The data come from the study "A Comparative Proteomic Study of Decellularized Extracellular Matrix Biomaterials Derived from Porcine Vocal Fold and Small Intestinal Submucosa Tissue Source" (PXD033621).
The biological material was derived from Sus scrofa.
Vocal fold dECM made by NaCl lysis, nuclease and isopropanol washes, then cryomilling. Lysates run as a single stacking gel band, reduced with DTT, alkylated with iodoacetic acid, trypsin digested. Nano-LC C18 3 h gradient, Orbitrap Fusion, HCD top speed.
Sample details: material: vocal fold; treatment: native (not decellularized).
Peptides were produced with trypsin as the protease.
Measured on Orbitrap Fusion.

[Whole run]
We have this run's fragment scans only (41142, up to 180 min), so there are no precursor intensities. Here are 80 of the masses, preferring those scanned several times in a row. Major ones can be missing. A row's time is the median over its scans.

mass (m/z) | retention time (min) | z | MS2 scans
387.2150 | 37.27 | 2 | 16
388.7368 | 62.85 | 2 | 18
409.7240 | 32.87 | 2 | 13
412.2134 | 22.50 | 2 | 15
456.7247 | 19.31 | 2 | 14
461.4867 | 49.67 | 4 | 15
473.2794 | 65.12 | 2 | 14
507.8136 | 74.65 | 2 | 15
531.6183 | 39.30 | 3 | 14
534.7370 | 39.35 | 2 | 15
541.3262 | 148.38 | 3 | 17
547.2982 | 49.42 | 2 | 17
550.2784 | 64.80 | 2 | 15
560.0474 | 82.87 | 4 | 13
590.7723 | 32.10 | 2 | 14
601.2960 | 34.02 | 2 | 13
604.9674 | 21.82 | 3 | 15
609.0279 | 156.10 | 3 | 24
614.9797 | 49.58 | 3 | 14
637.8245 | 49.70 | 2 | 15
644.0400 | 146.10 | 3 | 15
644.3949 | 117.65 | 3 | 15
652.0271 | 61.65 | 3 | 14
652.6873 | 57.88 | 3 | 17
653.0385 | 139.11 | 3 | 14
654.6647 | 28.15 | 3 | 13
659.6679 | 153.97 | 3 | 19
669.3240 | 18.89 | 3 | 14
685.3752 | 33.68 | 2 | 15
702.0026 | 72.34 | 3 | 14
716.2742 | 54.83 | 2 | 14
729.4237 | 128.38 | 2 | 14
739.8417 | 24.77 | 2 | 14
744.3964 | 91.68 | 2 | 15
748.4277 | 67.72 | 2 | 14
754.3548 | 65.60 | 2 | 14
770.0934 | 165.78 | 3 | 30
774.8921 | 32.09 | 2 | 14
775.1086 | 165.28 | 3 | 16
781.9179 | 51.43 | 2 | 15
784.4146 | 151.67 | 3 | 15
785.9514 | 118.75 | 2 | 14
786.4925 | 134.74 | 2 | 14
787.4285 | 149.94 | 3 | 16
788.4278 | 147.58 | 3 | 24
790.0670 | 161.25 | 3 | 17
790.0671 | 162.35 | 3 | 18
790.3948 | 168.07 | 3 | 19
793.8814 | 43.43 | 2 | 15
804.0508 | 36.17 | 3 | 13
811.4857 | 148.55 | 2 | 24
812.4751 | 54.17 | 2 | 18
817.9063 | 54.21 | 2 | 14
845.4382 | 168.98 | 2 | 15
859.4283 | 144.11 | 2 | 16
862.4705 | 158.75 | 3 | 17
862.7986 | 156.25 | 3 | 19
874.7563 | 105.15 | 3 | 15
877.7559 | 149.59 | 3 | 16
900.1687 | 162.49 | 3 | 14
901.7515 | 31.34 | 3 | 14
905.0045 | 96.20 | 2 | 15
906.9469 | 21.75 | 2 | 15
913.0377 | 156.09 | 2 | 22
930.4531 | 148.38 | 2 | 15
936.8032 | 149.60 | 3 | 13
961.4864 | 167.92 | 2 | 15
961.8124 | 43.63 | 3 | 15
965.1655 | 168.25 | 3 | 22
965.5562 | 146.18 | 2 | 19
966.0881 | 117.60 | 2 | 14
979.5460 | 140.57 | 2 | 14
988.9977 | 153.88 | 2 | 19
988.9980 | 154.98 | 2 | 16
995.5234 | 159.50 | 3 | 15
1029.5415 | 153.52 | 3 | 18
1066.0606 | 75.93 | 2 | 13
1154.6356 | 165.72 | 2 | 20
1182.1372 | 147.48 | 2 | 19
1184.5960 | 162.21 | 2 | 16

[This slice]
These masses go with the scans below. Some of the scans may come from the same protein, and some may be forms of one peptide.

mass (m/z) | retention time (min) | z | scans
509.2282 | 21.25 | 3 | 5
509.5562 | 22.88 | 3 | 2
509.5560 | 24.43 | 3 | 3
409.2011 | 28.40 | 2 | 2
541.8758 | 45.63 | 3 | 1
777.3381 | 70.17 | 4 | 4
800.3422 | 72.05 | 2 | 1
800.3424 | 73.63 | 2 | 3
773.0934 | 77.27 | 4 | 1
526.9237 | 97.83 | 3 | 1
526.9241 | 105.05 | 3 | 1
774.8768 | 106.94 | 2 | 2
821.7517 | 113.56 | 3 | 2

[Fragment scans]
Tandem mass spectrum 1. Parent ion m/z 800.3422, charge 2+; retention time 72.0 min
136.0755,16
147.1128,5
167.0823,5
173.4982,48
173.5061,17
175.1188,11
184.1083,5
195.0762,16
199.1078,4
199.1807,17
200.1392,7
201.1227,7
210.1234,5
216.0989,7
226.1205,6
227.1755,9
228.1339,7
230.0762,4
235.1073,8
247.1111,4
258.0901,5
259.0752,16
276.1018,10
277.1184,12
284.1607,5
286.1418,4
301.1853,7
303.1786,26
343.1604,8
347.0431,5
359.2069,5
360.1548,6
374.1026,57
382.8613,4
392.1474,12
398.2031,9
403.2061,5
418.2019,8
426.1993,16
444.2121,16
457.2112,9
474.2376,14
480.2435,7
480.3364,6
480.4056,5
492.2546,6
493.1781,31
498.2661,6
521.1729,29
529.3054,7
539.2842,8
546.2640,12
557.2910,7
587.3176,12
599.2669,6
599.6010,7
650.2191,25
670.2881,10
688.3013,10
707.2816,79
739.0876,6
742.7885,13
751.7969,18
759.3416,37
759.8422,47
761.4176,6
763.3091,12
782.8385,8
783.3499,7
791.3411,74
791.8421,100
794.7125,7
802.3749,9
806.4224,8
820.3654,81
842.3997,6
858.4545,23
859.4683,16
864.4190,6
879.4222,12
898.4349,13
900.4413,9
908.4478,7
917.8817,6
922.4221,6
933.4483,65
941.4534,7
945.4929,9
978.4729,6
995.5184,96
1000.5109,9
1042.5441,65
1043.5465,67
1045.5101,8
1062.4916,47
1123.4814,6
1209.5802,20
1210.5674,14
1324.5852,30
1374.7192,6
Leading candidate: QM[Oxidation]DFELLC[Carboxymethyl]QN[Deamidated]GAR (confidence 99%)
Source protein: Serotransferrin (TF, P09571)
Assignments: 175.12 = y1 | 199.18 = LL-CO internal | 227.18 = LL internal | 258.09 = b2-H2O | 259.08 = b2-NH3 | 276.10 = b2 | 277.12 = FE internal | 303.18 = y3 | 374.10 = b3-NH3 | 392.15 = DFE internal | 418.20 = y4 | 521.17 = b4-NH3 | 546.26 = y5 | 650.22 = b5-NH3 | 707.28 = y6 | 791.34 = prec-H2O++ | 791.84 = prec-H2O++ M+1 | 820.37 = y7 | 933.45 = y8 | 1062.49 = y9 | 1324.59 = y11

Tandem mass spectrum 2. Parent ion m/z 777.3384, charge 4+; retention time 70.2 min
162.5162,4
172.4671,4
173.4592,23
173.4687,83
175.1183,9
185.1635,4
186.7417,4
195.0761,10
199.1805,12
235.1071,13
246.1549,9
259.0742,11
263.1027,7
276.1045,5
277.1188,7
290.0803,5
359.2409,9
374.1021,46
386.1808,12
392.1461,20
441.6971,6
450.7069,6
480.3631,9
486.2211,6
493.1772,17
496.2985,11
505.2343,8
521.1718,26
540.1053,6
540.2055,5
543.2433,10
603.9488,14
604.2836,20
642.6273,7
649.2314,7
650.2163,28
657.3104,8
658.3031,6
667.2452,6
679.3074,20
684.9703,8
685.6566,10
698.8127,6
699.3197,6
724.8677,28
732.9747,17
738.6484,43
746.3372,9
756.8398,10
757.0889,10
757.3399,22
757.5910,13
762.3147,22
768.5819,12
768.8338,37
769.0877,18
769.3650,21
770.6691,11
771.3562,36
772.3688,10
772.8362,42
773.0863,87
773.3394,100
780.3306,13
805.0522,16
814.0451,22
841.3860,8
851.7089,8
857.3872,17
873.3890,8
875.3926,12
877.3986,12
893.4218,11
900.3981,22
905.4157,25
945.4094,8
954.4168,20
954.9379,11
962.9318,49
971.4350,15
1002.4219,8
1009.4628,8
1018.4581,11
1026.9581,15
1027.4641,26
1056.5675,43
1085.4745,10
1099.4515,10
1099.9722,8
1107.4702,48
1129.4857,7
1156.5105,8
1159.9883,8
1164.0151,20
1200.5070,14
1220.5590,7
Leading candidate: QM[Oxidation]DFELLC[Carboxymethyl]QN[Deamidated]GAREPVDNAENC[Carboxymethyl]HLAR (confidence 98%)
Source protein: Serotransferrin (TF, P09571)
Assignments: 175.12 = y1 | 235.11 = DF-CO internal | 246.15 = y2 | 259.07 = b2-NH3 | 263.10 = DF internal | 276.10 = b2 | 277.12 = FE internal | 290.08 = C[Carboxymethyl]Q internal | 359.24 = y3 | 374.10 = b3-NH3 | 386.18 = y6++ | 392.15 = DFE internal | 441.70 = y7-H2O++ | 450.71 = y7++ | 486.22 = y8++ | 496.30 = y4 | 521.17 = b4-NH3 | 543.24 = y9++ | 603.95 = y16+++ | 604.28 = y16+++ M+1 | 649.23 = b5-H2O | 650.22 = b5-NH3 | 657.31 = y5 | 667.25 = b5 | 684.97 = y18+++ | 698.81 = y12++ | 699.32 = y12++ M+1 | 738.65 = y19+++ | 762.31 = b6-H2O | 771.36 = y6 | 772.84 = prec-H2O++++ | 773.09 = prec-NH3++++ | 773.34 = prec-NH3++++ M+1 | 780.33 = b6 | 814.05 = y21+++ | 841.39 = y14++ | 875.39 = b7-H2O | 893.42 = b7 | 900.40 = y7 | 905.42 = y16++ | 945.41 = b16-NH3++ | 954.42 = b24+++ | 962.93 = y17++ | 971.44 = y8 | 1002.42 = b17-H2O++ | 1018.46 = y18-NH3++ | 1026.96 = y18++ | 1027.46 = y18++ M+1 | 1085.47 = y9 | 1107.47 = y19++ | 1159.99 = b20-NH3++ | 1164.02 = y20++ | 1200.51 = y10 | 1220.56 = y21++

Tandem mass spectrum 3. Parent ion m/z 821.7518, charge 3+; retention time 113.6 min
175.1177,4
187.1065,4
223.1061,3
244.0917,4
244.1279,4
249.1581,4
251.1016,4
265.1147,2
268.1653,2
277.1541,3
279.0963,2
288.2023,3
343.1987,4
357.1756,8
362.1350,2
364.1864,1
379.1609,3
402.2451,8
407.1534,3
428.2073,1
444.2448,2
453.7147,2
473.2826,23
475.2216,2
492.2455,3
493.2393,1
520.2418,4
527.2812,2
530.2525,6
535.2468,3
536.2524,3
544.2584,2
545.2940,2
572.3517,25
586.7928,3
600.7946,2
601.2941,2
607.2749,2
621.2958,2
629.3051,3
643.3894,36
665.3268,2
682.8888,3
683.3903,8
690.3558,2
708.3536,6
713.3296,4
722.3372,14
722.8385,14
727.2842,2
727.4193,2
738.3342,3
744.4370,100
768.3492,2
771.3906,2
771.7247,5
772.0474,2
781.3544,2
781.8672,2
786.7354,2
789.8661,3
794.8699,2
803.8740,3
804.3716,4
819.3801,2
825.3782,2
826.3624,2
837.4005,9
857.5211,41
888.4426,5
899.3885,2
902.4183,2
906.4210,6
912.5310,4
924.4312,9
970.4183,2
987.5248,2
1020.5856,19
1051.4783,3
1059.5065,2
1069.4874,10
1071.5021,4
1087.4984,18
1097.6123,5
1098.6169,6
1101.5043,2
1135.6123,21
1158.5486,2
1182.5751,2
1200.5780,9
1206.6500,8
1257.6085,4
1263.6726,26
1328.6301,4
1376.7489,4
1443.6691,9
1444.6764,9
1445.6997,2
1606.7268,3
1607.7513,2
Leading candidate: VGK[Carboxymethyl]TTYESYLGADYITAVANLR (confidence 70%)
Source protein: Serotransferrin (TF, P09571), if the peptide is right
Assignments: 175.12 = y1 | 223.11 = SY-CO internal | 244.09 = GAD internal | 244.13 = GK[Carboxymethyl] internal | 249.16 = YL-CO internal | 251.10 = SY internal | 277.15 = YL internal | 279.10 = DY internal | 288.20 = y2 | 343.20 = b3 | 357.18 = LGAD internal | 364.19 = SYL internal | 402.25 = y3 | 407.15 = GADY internal | 444.24 = b4 | 453.71 = b8-H2O++ | 473.28 = y4 | 527.28 = b5-H2O | 535.25 = b9-H2O++ | 544.26 = b9++ | 545.29 = b5 | 572.35 = y5 | 600.79 = b10++ | 601.29 = b10++ M+1 | 629.31 = b11++ | 643.39 = y6 | 708.35 = b6 | 713.33 = b13-H2O++ | 722.34 = b13++ | 722.84 = b13++ M+1 | 727.42 = y7-NH3 | 744.44 = y7 | 794.87 = b14-H2O++ | 803.87 = b14++ | 804.37 = b14++ M+1 | 819.38 = b7-H2O | 837.40 = b7 | 857.52 = y8 | 902.42 = b16-NH3++ | 906.42 = b8-H2O | 924.43 = b8 | 1020.59 = y9 | 1059.51 = a9 | 1069.49 = b9-H2O | 1087.50 = b9 | 1135.61 = y10 | 1200.58 = b10 | 1206.65 = y11 | 1257.61 = b11 | 1263.67 = y12 | 1328.63 = b12 | 1376.75 = y13 | 1443.67 = b13 | 1444.68 = b13 M+1 | 1606.73 = b14

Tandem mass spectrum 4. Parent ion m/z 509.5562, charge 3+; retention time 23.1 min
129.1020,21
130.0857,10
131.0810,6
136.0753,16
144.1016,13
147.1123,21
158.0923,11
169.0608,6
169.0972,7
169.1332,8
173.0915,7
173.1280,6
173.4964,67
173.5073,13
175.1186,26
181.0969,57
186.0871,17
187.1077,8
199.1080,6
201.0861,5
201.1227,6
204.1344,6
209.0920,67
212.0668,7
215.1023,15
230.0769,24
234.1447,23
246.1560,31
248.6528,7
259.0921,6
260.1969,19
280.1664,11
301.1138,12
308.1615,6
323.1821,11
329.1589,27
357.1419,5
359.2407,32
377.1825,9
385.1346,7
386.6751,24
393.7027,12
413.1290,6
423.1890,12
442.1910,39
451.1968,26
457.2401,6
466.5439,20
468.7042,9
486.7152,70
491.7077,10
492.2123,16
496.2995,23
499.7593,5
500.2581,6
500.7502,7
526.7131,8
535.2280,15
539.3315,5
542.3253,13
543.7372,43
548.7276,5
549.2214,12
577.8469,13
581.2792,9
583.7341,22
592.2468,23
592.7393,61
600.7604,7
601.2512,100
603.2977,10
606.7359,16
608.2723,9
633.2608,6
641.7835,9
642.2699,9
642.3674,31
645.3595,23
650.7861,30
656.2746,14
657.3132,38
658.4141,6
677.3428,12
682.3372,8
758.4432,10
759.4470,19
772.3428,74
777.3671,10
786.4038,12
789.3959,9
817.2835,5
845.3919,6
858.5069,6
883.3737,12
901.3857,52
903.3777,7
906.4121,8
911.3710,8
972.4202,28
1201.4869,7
Relative to scan 2, the neutral mass is about 1579.68 Da lighter. Shared peaks include that scan's y1, y2, y3, y4 and y5.
Leading candidate: EPVDNAEN[Deamidated]C[Carboxymethyl]HLAR (confidence 99%)
Source protein: Serotransferrin (TF, P09571)
Assignments: 158.09 = y1-NH3 | 173.09 = AE-CO internal | 175.12 = y1 | 186.09 = NA internal | 187.11 = VD-CO internal | 199.11 = a2 | 201.09 = AE internal | 209.09 = b2-H2O | 215.10 = VD internal | 230.08 = DN internal | 246.16 = y2 | 248.65 = y4++ | 301.11 = DNA internal | 308.16 = b3-H2O | 329.16 = y5++ | 359.24 = y3 | 386.68 = y6++ | 423.19 = b4-H2O | 442.19 = y7-H2O++ | 451.20 = y7++ | 466.54 = y12+++ | 486.72 = y8++ | 496.30 = y4 | 535.23 = y9-NH3++ | 543.74 = y9++ | 592.25 = y10-H2O++ | 592.74 = y10-NH3++ | 601.25 = y10++ | 608.27 = b6-H2O | 641.78 = y11-H2O++ | 642.27 = y11-NH3++ | 650.79 = y11++ | 657.31 = y5 | 772.34 = y6 | 883.37 = y7-H2O | 901.39 = y7 | 972.42 = y8 | 1201.49 = y10

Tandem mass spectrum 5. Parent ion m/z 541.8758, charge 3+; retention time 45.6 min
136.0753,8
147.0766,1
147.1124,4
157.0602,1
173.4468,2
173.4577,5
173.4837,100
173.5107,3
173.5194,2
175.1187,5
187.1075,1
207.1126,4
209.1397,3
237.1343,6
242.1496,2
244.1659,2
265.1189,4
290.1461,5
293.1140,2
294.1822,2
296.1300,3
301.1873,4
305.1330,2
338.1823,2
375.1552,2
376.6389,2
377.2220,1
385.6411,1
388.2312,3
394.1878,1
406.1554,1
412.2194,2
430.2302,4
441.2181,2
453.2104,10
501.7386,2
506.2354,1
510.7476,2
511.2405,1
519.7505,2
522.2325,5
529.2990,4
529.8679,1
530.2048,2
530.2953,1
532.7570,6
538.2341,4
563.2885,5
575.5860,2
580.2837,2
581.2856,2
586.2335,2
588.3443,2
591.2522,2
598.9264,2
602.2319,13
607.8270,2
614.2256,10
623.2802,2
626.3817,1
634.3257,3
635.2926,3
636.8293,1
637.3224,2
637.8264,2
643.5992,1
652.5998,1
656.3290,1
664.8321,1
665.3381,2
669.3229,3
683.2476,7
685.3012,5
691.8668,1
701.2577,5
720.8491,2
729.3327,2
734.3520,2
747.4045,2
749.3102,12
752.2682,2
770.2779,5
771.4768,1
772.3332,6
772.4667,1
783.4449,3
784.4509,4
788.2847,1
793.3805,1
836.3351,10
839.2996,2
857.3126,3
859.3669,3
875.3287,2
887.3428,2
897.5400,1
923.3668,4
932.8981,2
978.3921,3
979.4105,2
Leading candidate: HVTDC[Carboxymethyl]SSSFC[Carboxymethyl]M[Oxidation]FK (confidence 99%)
Source protein: Serotransferrin (TF, P09571)
Assignments: 147.11 = y1 | 209.14 = a2 | 237.13 = b2 | 294.18 = y2 | 338.18 = b3 | 375.16 = y5++ | 377.22 = y3-CH4SO | 385.64 = b7-H2O++ | 441.22 = y3 | 453.21 = b4 | 538.23 = y4-CH4SO | 586.23 = a5 | 602.23 = y4 | 614.23 = b5 | 683.25 = b6-H2O | 685.30 = y5-CH4SO | 701.26 = b6 | 749.31 = y5 | 770.28 = b7-H2O | 772.33 = y6-CH4SO | 788.28 = b7 | 836.34 = y6 | 857.31 = b8-H2O | 859.37 = y7-CH4SO | 875.33 = b8 | 923.37 = y7

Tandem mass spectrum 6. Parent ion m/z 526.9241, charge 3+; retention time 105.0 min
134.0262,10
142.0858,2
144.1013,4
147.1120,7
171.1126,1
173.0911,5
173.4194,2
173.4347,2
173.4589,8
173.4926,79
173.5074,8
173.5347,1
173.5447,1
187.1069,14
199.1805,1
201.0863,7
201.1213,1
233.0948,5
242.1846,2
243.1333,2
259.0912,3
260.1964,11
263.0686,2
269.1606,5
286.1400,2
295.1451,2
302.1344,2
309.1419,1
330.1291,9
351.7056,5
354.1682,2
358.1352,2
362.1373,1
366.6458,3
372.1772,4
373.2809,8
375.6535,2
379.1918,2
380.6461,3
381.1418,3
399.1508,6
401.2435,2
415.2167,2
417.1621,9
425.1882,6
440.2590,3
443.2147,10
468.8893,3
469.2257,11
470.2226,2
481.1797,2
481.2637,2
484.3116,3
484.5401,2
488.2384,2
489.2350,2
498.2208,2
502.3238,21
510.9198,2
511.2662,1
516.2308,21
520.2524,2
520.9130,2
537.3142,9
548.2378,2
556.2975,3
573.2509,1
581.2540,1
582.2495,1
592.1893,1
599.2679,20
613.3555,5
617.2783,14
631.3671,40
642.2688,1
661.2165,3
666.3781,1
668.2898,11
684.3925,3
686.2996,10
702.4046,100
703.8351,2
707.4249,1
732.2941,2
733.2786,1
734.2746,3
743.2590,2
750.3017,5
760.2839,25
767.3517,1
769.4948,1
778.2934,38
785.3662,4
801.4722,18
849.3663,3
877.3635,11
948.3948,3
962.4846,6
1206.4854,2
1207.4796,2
Leading candidate: DDK[Carboxymethyl]VTC[Carboxymethyl]VAEELLK (confidence 70%)
Source protein: Serotransferrin (TF, P09571), if the peptide is right
Assignments: 147.11 = y1 | 171.11 = VA internal | 173.09 = AE-CO internal | 201.09 = AE internal | 242.18 = y2-H2O | 243.13 = EL internal | 259.09 = EE internal | 260.20 = y2 | 263.07 = TC[Carboxymethyl] internal | 302.13 = DK[Carboxymethyl] internal | 309.14 = b5++ | 330.13 = AEE internal | 351.71 = y6++ | 354.17 = EEL-H2O internal | 362.14 = VTC[Carboxymethyl] internal | 372.18 = EEL internal | 373.28 = y3 | 380.65 = b6-H2O++ | 399.15 = b3-H2O | 401.24 = y7++ | 417.16 = b3 | 443.21 = AEEL internal | 484.31 = y4-H2O | 488.24 = a4 | 498.22 = b4-H2O | 502.32 = y4 | 516.23 = b4 | 548.24 = K[Carboxymethyl]VTC[Carboxymethyl] internal | 599.27 = b5-H2O | 613.36 = y5-H2O | 617.28 = b5 | 631.37 = y5 | 684.39 = y6-H2O | 702.40 = y6 | 750.30 = a6 | 760.28 = b6-H2O | 778.29 = b6 | 801.47 = y7 | 849.37 = a7 | 877.36 = b7 | 948.39 = b8 | 962.48 = y8 | 1206.49 = b10 | 1207.48 = b10 M+1

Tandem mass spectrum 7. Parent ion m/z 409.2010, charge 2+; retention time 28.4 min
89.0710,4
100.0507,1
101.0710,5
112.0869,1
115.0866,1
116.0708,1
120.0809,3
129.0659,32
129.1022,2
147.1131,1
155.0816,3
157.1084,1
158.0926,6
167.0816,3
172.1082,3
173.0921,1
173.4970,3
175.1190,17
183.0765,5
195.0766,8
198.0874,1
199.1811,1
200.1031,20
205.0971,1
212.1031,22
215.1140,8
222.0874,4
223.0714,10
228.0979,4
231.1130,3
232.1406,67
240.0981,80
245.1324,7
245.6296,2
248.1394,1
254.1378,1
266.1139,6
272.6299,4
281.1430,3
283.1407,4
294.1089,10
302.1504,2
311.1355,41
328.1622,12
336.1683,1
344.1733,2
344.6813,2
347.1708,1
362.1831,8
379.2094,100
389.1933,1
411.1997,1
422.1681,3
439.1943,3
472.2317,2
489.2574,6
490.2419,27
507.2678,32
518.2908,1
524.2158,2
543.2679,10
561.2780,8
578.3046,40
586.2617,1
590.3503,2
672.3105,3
Leading candidate: [Gln->pyro-Glu]-QQAQFGR (confidence 99%)
Source protein: Serotransferrin (TF, P09571)
Assignments: 101.07 = Q immonium | 112.09 = R-NH3 immonium | 120.08 = F immonium | 157.11 = y1-H2O | 158.09 = y1-NH3 | 172.11 = QA-CO internal | 175.12 = y1 | 200.10 = QA internal | 205.10 = FG internal | 212.10 = a2 | 215.11 = y2-NH3 | 222.09 = b2-H2O | 223.07 = b2-NH3 | 232.14 = y2 | 240.10 = b2 | 254.14 = y4++ | 281.14 = y5-NH3++ | 283.14 = a3 | 294.11 = b3-NH3 | 311.14 = b3 | 328.16 = QAQ internal | 347.17 = AQF internal | 362.18 = y3-NH3 | 379.21 = y3 | 411.20 = a4 | 422.17 = b4-NH3 | 439.19 = b4 | 489.26 = y4-H2O | 490.24 = y4-NH3 | 507.27 = y4 | 561.28 = y5-NH3 | 578.30 = y5 | 586.26 = b5

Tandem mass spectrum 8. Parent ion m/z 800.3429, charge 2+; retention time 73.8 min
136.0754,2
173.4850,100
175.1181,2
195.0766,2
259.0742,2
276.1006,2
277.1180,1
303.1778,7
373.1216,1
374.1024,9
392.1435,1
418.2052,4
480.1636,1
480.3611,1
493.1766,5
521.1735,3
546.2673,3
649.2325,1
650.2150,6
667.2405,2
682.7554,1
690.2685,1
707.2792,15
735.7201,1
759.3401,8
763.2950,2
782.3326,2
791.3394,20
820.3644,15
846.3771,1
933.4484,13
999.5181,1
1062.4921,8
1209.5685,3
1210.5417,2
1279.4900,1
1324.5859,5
Same precursor as scan 1, but 2 min later. Recurring here: that scan's y3, y4, y5, y6, y7, y8, y9 and y11.
Leading candidate: QM[Oxidation]DFELLC[Carboxymethyl]QN[Deamidated]GAR (confidence 99%)
Source protein: Serotransferrin (TF, P09571)
Assignments: 175.12 = y1 | 259.07 = b2-NH3 | 276.10 = b2 | 277.12 = FE internal | 303.18 = y3 | 373.12 = b3-H2O | 374.10 = b3-NH3 | 392.14 = DFE internal | 418.21 = y4 | 521.17 = b4-NH3 | 546.27 = y5 | 649.23 = b5-H2O | 650.22 = b5-NH3 | 667.24 = b5 | 707.28 = y6 | 763.30 = b6-NH3 | 791.34 = prec-H2O++ | 820.36 = y7 | 933.45 = y8 | 1062.49 = y9 | 1209.57 = y10 | 1279.49 = b10-H2O | 1324.59 = y11

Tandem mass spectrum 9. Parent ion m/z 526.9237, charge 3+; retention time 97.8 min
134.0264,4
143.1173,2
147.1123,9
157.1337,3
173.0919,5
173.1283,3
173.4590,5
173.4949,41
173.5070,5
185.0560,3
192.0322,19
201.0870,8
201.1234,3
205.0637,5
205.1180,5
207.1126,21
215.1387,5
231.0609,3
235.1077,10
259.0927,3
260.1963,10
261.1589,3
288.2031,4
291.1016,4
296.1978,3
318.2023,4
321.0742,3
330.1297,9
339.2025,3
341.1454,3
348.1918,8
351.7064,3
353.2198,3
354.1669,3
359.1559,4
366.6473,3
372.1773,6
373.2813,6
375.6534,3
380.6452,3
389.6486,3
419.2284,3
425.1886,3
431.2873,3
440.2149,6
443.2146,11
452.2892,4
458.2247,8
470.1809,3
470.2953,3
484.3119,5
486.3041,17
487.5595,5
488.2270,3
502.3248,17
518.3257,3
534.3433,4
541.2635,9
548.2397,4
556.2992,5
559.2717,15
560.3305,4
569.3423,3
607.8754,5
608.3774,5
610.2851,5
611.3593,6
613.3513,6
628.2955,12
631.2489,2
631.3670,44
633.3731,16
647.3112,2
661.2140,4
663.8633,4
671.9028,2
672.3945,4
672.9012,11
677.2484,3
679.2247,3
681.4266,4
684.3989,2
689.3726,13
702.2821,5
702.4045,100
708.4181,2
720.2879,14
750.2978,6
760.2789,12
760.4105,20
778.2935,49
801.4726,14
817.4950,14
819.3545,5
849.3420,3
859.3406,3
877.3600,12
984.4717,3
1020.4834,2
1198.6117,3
Leading candidate: not identified

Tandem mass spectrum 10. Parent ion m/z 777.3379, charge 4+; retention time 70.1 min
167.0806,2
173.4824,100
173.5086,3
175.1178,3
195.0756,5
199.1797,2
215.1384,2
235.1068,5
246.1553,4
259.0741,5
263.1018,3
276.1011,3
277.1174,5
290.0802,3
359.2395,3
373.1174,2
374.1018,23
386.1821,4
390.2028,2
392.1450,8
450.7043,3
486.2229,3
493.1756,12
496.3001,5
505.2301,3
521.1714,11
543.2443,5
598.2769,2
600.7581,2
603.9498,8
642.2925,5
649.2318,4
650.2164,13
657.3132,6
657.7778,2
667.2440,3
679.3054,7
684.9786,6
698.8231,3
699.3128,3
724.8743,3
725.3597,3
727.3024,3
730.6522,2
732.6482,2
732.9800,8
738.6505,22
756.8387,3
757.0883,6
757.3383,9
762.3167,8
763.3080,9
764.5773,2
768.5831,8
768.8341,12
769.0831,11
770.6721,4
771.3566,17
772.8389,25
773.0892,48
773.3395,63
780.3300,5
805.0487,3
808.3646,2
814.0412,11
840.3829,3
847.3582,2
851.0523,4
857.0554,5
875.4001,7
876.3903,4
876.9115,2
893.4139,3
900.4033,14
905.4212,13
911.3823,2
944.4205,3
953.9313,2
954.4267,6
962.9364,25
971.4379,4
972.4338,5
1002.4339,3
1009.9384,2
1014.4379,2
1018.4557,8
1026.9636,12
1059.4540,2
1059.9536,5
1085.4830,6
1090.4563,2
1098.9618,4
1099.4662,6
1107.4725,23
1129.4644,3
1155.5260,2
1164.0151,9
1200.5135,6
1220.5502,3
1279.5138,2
The same precursor as scan 2 and at about the same time. Shared peaks include scan 2's y17++, y18++, y18+++, y19++, y19+++, y20++, y21++ and y21+++.
Leading candidate: QM[Oxidation]DFELLC[Carboxymethyl]QN[Deamidated]GAREPVDNAENC[Carboxymethyl]HLAR (confidence 99%)
Source protein: Serotransferrin (TF, P09571)
Assignments: 175.12 = y1 | 235.11 = DF-CO internal | 246.16 = y2 | 259.07 = b2-NH3 | 263.10 = DF internal | 276.10 = b2 | 277.12 = FE internal | 290.08 = C[Carboxymethyl]Q internal | 359.24 = y3 | 373.12 = b3-H2O | 374.10 = b3-NH3 | 386.18 = y6++ | 390.20 = FEL internal | 392.15 = DFE internal | 450.70 = y7++ | 486.22 = y8++ | 496.30 = y4 | 505.23 = DFEL internal | 521.17 = b4-NH3 | 543.24 = y9++ | 600.76 = y10++ | 603.95 = y16+++ | 642.29 = y17+++ | 649.23 = b5-H2O | 650.22 = b5-NH3 | 657.31 = y5 | 667.24 = b5 | 684.98 = y18+++ | 698.82 = y12++ | 738.65 = y19+++ | 762.32 = b6-H2O | 771.36 = y6 | 772.84 = prec-H2O++++ | 773.09 = prec-NH3++++ | 773.34 = prec-NH3++++ M+1 | 780.33 = b6 | 814.04 = y21+++ | 857.06 = y22+++ | 875.40 = b7-H2O | 876.39 = b7-NH3 | 876.91 = y15++ | 893.41 = b7 | 900.40 = y7 | 905.42 = y16++ | 944.42 = y24+++ | 953.93 = b16++ | 962.94 = y17++ | 971.44 = y8 | 972.43 = y8 M+1 | 1002.43 = b17-H2O++ | 1018.46 = y18-NH3++ | 1026.96 = y18++ | 1059.45 = b18-H2O++ | 1059.95 = b18-NH3++ | 1085.48 = y9 | 1098.96 = y19-NH3++ | 1099.47 = y19-NH3++ M+1 | 1107.47 = y19++ | 1164.02 = y20++ | 1200.51 = y10 | 1220.55 = y21++

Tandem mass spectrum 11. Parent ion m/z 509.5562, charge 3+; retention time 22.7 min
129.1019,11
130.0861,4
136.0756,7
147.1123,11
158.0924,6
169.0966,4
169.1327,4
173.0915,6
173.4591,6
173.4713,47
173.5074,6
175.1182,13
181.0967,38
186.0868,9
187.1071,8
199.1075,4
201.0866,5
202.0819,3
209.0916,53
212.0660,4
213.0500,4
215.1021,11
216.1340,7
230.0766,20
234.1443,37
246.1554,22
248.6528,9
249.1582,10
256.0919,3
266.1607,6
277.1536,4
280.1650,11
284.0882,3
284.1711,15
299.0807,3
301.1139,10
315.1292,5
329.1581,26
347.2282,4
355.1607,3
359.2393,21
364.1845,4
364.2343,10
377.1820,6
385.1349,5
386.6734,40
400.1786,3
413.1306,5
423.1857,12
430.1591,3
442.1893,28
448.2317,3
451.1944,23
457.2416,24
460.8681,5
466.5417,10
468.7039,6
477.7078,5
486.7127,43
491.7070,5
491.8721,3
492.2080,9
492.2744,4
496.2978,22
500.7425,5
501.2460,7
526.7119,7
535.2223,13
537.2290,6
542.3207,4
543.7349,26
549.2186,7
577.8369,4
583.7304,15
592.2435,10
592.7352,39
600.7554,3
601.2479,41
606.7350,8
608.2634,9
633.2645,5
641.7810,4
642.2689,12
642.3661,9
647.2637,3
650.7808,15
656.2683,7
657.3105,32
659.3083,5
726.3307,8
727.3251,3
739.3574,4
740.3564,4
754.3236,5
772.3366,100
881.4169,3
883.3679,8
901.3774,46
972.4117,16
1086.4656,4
Same precursor as scan 4 and at about the same time. The peaks in common include scan 4's y7, y7++, y8, y8++, y9++, y10++, y11++ and y12+++.
Leading candidate: EPVDNAEN[Deamidated]C[Carboxymethyl]HLAR (confidence 99%)
Source protein: Serotransferrin (TF, P09571)
Assignments: 158.09 = y1-NH3 | 173.09 = AE-CO internal | 175.12 = y1 | 186.09 = NA internal | 187.11 = VD-CO internal | 199.11 = a2 | 201.09 = AE internal | 202.08 = DN-CO internal | 209.09 = b2-H2O | 215.10 = VD internal | 230.08 = DN internal | 246.16 = y2 | 248.65 = y4++ | 299.08 = C[Carboxymethyl]H internal | 301.11 = DNA internal | 315.13 = NAE internal | 329.16 = y5++ | 359.24 = y3 | 386.67 = y6++ | 400.18 = VDNA internal | 423.19 = b4-H2O | 430.16 = DNAE internal | 442.19 = y7-H2O++ | 451.19 = y7++ | 466.54 = y12+++ | 477.71 = y8-H2O++ | 486.71 = y8++ | 496.30 = y4 | 535.22 = y9-NH3++ | 537.23 = b5-H2O | 543.73 = y9++ | 592.24 = y10-H2O++ | 592.74 = y10-NH3++ | 601.25 = y10++ | 608.26 = b6-H2O | 641.78 = y11-H2O++ | 642.27 = y11-NH3++ | 650.78 = y11++ | 657.31 = y5 | 772.34 = y6 | 883.37 = y7-H2O | 901.38 = y7 | 972.41 = y8 | 1086.47 = y9

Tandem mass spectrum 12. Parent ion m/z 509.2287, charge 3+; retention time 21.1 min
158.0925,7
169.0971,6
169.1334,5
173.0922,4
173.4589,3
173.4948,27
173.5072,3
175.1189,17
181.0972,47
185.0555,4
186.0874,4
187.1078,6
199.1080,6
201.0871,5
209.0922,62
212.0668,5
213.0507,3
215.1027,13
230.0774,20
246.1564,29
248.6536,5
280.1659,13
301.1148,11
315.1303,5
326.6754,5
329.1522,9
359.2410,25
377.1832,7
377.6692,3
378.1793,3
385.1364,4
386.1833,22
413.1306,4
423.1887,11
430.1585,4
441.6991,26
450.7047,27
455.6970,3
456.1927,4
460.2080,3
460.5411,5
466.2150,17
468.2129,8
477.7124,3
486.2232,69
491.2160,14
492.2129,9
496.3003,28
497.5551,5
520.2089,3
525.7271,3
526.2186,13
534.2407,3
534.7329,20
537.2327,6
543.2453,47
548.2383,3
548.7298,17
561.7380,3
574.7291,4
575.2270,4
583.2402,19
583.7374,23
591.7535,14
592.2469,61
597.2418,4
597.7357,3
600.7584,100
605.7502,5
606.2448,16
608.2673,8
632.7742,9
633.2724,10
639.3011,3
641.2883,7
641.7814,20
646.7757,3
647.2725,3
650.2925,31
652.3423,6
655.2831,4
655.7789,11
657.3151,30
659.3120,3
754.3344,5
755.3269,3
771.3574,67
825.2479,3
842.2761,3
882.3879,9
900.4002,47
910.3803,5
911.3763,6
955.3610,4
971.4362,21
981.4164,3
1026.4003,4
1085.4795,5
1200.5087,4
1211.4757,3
Compared with scan 4, this peptide measures about 0.98 Da lighter. The peaks in common include scan 4's y1, y2, y3, y4, y4++ and y5. Moved by the same mass, divided by the ion's charge: that scan's y6 to 771.36, y6++ to 386.18, y7 to 900.40, y7++ to 450.70, y8 to 971.44.
Leading candidate: EPVDNAENC[Carboxymethyl]HLAR (confidence 99%)
Source protein: Serotransferrin (TF, P09571)
Assignments: 158.09 = y1-NH3 | 173.09 = AE-CO internal | 175.12 = y1 | 186.09 = NA internal | 187.11 = VD-CO internal | 199.11 = a2 | 201.09 = AE internal | 209.09 = b2-H2O | 215.10 = VD internal | 230.08 = DN internal | 246.16 = y2 | 248.65 = y4++ | 301.11 = DNA internal | 315.13 = NAE internal | 359.24 = y3 | 377.67 = y6-NH3++ | 386.18 = y6++ | 423.19 = b4-H2O | 430.16 = DNAE internal | 441.70 = y7-H2O++ | 450.70 = y7++ | 466.22 = y12+++ | 477.71 = y8-NH3++ | 486.22 = y8++ | 496.30 = y4 | 534.24 = y9-H2O++ | 534.73 = y9-NH3++ | 537.23 = b5-H2O | 543.25 = y9++ | 591.75 = y10-H2O++ | 592.25 = y10-NH3++ | 600.76 = y10++ | 608.27 = b6-H2O | 641.29 = y11-H2O++ | 641.78 = y11-NH3++ | 650.29 = y11++ | 657.32 = y5 | 754.33 = y6-NH3 | 755.33 = b7 | 771.36 = y6 | 882.39 = y7-H2O | 900.40 = y7 | 971.44 = y8 | 1085.48 = y9 | 1200.51 = y10

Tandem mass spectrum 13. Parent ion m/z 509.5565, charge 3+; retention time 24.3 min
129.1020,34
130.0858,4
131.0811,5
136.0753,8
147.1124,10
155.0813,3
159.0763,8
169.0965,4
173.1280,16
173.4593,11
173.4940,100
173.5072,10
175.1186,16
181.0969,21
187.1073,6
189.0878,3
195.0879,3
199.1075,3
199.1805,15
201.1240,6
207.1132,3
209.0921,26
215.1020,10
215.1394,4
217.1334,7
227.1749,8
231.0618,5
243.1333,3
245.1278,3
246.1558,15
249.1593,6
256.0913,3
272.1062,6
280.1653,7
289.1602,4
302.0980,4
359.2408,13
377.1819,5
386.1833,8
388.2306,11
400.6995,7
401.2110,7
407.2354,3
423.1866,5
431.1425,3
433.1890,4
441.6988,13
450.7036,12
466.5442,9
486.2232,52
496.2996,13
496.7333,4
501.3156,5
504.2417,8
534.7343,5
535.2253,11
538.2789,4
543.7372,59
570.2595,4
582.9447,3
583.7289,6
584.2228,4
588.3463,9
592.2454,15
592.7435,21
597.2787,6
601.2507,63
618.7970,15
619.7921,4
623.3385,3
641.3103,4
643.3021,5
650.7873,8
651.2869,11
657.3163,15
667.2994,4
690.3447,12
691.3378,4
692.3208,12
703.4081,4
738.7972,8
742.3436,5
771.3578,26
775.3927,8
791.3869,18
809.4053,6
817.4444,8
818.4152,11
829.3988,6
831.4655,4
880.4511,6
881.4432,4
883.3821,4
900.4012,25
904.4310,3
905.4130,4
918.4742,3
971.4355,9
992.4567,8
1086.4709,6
Same precursor as scan 4. A modification may sit on another residue here, which would move the fragments between the two sites. The peaks in common include scan 4's y2, y3, y4, y5, y9++, y10++, y11++ and y12+++.
Leading candidate: EPVDN[Deamidated]AENC[Carboxymethyl]HLAR (confidence 99%)
Source protein: Serotransferrin (TF, P09571)
Assignments: 175.12 = y1 | 187.11 = VD-CO internal | 199.11 = a2 | 209.09 = b2-H2O | 215.10 = VD internal | 231.06 = DN[Deamidated] internal | 246.16 = y2 | 302.10 = DN[Deamidated]A internal | 359.24 = y3 | 386.18 = y6++ | 423.19 = b4-H2O | 431.14 = DN[Deamidated]AE internal | 441.70 = y7-H2O++ | 450.70 = y7++ | 466.54 = y12+++ | 486.22 = y8++ | 496.30 = y4 | 534.73 = y9-H2O++ | 535.23 = y9-NH3++ | 543.74 = y9++ | 592.25 = y10-H2O++ | 592.74 = y10-H2O++ M+1 | 601.25 = y10++ | 650.79 = y11++ | 651.29 = y11++ M+1 | 657.32 = y5 | 771.36 = y6 | 883.38 = y7-NH3 | 900.40 = y7 | 971.44 = y8 | 1086.47 = y9

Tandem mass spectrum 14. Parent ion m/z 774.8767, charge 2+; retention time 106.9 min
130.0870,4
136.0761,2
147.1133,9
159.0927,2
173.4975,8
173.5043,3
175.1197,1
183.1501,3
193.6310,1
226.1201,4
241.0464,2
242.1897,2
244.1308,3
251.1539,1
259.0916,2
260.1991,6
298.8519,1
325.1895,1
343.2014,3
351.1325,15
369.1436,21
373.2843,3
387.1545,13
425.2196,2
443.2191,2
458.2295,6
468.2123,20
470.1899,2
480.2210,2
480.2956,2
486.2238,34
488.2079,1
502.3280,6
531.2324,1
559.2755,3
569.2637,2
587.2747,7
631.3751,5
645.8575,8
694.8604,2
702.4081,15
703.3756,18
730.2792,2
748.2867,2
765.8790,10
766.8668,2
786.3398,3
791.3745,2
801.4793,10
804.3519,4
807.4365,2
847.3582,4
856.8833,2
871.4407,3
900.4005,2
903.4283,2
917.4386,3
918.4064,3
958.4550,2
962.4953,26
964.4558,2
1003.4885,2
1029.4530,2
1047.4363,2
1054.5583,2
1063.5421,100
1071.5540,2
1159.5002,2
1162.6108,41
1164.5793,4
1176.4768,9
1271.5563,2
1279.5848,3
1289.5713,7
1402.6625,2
Leading candidate: [Formyl]-DDKVTC[Carboxymethyl]VAEELLK (confidence 85%)
Source protein: Serotransferrin (TF, P09571)
Assignments: 130.09 = y1-NH3 | 147.11 = y1 | 241.05 = b2-H2O | 242.19 = y2-H2O | 244.13 = DK internal | 260.20 = y2 | 343.20 = DKV internal | 369.14 = b3-H2O | 373.28 = y3 | 387.15 = b3 | 443.22 = AEEL internal | 458.23 = a4 | 468.21 = b4-H2O | 486.22 = b4 | 502.33 = y4 | 559.28 = a5 | 569.26 = b5-H2O | 587.27 = b5 | 631.38 = y5 | 645.86 = y11++ | 694.86 = y12-NH3++ | 702.41 = y6 | 703.38 = y12++ | 730.28 = b6-H2O | 748.29 = b6 | 765.88 = prec-H2O++ | 801.48 = y7 | 847.36 = b7 | 918.41 = b8 | 962.50 = y8 | 1047.44 = b9 | 1063.54 = y9 | 1162.61 = y10 | 1176.48 = b10 | 1271.56 = b11-H2O | 1289.57 = b11 | 1402.66 = b12

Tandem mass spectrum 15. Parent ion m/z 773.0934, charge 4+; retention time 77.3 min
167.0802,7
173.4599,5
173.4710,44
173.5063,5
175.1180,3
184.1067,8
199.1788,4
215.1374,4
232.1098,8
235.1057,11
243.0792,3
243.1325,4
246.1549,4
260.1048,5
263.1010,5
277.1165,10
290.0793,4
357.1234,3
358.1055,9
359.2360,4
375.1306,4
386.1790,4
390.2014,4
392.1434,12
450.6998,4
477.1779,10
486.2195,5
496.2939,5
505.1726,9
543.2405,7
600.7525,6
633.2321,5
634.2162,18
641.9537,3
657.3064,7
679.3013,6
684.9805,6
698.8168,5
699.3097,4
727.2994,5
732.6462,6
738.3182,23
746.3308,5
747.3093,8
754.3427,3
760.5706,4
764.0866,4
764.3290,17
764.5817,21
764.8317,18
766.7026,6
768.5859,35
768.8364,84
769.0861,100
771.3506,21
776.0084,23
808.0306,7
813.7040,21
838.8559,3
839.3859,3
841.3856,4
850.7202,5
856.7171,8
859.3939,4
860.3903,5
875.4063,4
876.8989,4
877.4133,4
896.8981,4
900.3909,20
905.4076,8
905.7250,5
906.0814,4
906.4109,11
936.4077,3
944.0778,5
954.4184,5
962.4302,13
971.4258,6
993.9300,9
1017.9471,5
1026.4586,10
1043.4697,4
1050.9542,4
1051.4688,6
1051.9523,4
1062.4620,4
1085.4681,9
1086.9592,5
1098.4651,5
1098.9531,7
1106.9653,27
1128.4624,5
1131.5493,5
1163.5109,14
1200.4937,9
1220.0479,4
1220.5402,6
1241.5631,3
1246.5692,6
Relative to scan 12, this peptide measures about 1563.68 Da heavier. Shared peaks include scan 12's y7, y7++, y8, y8++, y9, y9++, y10 and y10++.
Leading candidate: QMDFELLC[Carboxymethyl]QNGAREPVDNAENC[Carboxymethyl]HLAR (confidence 99%)
Source protein: Serotransferrin (TF, P09571)
Assignments: 175.12 = y1 | 215.14 = EL-CO internal | 232.11 = a2 | 235.11 = DF-CO internal | 243.08 = b2-NH3 | 243.13 = EL internal | 246.15 = y2 | 260.10 = b2 | 263.10 = DF internal | 277.12 = FE internal | 290.08 = C[Carboxymethyl]Q internal | 357.12 = b3-H2O | 358.11 = b3-NH3 | 359.24 = y3 | 375.13 = b3 | 386.18 = y6++ | 390.20 = FEL internal | 392.14 = DFE internal | 450.70 = y7++ | 486.22 = y8++ | 496.29 = y4 | 505.17 = b4-NH3 | 543.24 = y9++ | 600.75 = y10++ | 633.23 = b5-H2O | 634.22 = b5-NH3 | 641.95 = y17+++ | 657.31 = y5 | 698.82 = y12++ | 738.32 = y19+++ | 764.33 = b6 | 768.59 = prec-H2O++++ | 768.84 = prec-NH3++++ | 769.09 = prec-NH3++++ M+1 | 771.35 = y6 | 776.01 = y20+++ | 813.70 = y21+++ | 838.86 = b14-NH3++ | 841.39 = y14++ | 856.72 = y22+++ | 859.39 = b7-H2O | 860.39 = b7-NH3 | 876.90 = y15++ | 877.41 = b7 | 896.90 = y16-NH3++ | 900.39 = y7 | 905.41 = y16++ | 905.73 = y23+++ | 936.41 = b16-H2O++ | 944.08 = y24+++ | 954.42 = y8-NH3 | 962.43 = y17++ | 971.43 = y8 | 993.93 = b17-H2O++ | 1017.95 = y18-NH3++ | 1026.46 = y18++ | 1050.95 = b18-H2O++ | 1085.47 = y9 | 1086.96 = b19-NH3++ | 1098.47 = y19-NH3++ | 1106.97 = y19++ | 1163.51 = y20++ | 1200.49 = y10 | 1220.05 = y21++ | 1220.54 = y21++ M+1

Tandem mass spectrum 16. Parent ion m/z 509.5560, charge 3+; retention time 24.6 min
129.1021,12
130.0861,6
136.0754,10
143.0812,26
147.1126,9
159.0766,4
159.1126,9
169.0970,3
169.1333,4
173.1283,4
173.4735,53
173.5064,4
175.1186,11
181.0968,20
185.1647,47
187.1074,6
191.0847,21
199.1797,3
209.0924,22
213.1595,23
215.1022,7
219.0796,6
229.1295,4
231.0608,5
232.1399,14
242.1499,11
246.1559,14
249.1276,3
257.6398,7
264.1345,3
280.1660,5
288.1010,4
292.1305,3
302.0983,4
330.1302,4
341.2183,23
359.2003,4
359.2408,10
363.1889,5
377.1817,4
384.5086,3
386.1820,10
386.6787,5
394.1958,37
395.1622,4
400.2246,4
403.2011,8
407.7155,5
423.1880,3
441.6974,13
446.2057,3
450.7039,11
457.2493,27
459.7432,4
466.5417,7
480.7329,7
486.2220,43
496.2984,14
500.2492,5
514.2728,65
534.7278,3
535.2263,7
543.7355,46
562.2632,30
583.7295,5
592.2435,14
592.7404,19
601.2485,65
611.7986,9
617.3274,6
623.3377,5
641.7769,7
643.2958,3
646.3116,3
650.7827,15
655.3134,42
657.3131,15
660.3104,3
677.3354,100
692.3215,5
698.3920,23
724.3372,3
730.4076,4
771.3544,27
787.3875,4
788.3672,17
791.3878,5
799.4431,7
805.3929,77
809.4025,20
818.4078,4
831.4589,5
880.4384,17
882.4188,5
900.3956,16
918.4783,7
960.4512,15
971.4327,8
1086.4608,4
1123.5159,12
Same precursor as scan 4. A modification may sit on another residue here, which would move the fragments between the two sites. Shared peaks include that scan's y2, y3, y4, y5, y9++, y10++, y11++ and y12+++.
Leading candidate: EPVDN[Deamidated]AENC[Carboxymethyl]HLAR (confidence 99%)
Source protein: Serotransferrin (TF, P09571)
Assignments: 175.12 = y1 | 209.09 = b2-H2O | 229.13 = y2-NH3 | 246.16 = y2 | 302.10 = DN[Deamidated]A internal | 330.13 = VDN[Deamidated] internal | 359.24 = y3 | 386.18 = y6++ | 423.19 = b4-H2O | 441.70 = y7-H2O++ | 450.70 = y7++ | 466.54 = y12+++ | 486.22 = y8++ | 496.30 = y4 | 534.73 = y9-H2O++ | 535.23 = y9-NH3++ | 543.74 = y9++ | 592.24 = y10-H2O++ | 592.74 = y10-NH3++ | 601.25 = y10++ | 641.78 = y11-H2O++ | 650.78 = y11++ | 657.31 = y5 | 771.35 = y6 | 900.40 = y7 | 971.43 = y8 | 1086.46 = y9

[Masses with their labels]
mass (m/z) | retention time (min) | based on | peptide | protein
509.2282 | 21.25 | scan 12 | EPVDNAENC[Carboxymethyl]HLAR | TF
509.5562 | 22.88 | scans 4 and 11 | EPVDNAEN[Deamidated]C[Carboxymethyl]HLAR | TF
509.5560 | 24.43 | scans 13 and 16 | EPVDN[Deamidated]AENC[Carboxymethyl]HLAR | TF
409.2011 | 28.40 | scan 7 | [Gln->pyro-Glu]-QQAQFGR | TF
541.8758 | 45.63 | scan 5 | HVTDC[Carboxymethyl]SSSFC[Carboxymethyl]M[Oxidation]FK | TF
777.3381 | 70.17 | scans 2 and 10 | QM[Oxidation]DFELLC[Carboxymethyl]QN[Deamidated]GAREPVDNAENC[Carboxymethyl]HLAR | TF
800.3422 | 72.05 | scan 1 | QM[Oxidation]DFELLC[Carboxymethyl]QN[Deamidated]GAR | TF
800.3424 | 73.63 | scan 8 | QM[Oxidation]DFELLC[Carboxymethyl]QN[Deamidated]GAR | TF
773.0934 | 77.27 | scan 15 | QMDFELLC[Carboxymethyl]QNGAREPVDNAENC[Carboxymethyl]HLAR | TF
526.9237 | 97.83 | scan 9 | unknown | -
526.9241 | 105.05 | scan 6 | DDK[Carboxymethyl]VTC[Carboxymethyl]VAEELLK (uncertain) | TF, if the peptide is right
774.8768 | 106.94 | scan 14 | [Formyl]-DDKVTC[Carboxymethyl]VAEELLK | TF
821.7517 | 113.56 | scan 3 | VGK[Carboxymethyl]TTYESYLGADYITAVANLR (uncertain) | TF, if the peptide is right

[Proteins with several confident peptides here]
- Scans 1, 2, 4, 5, 7, 8, 10, 11, 12, 13, 14, 15 and 16: 6 peptides of Serotransferrin (TF, P09571). These scans cover residues 565-590 and 600-632 of its 696 residues. Scans 3 and 6 may belong here too.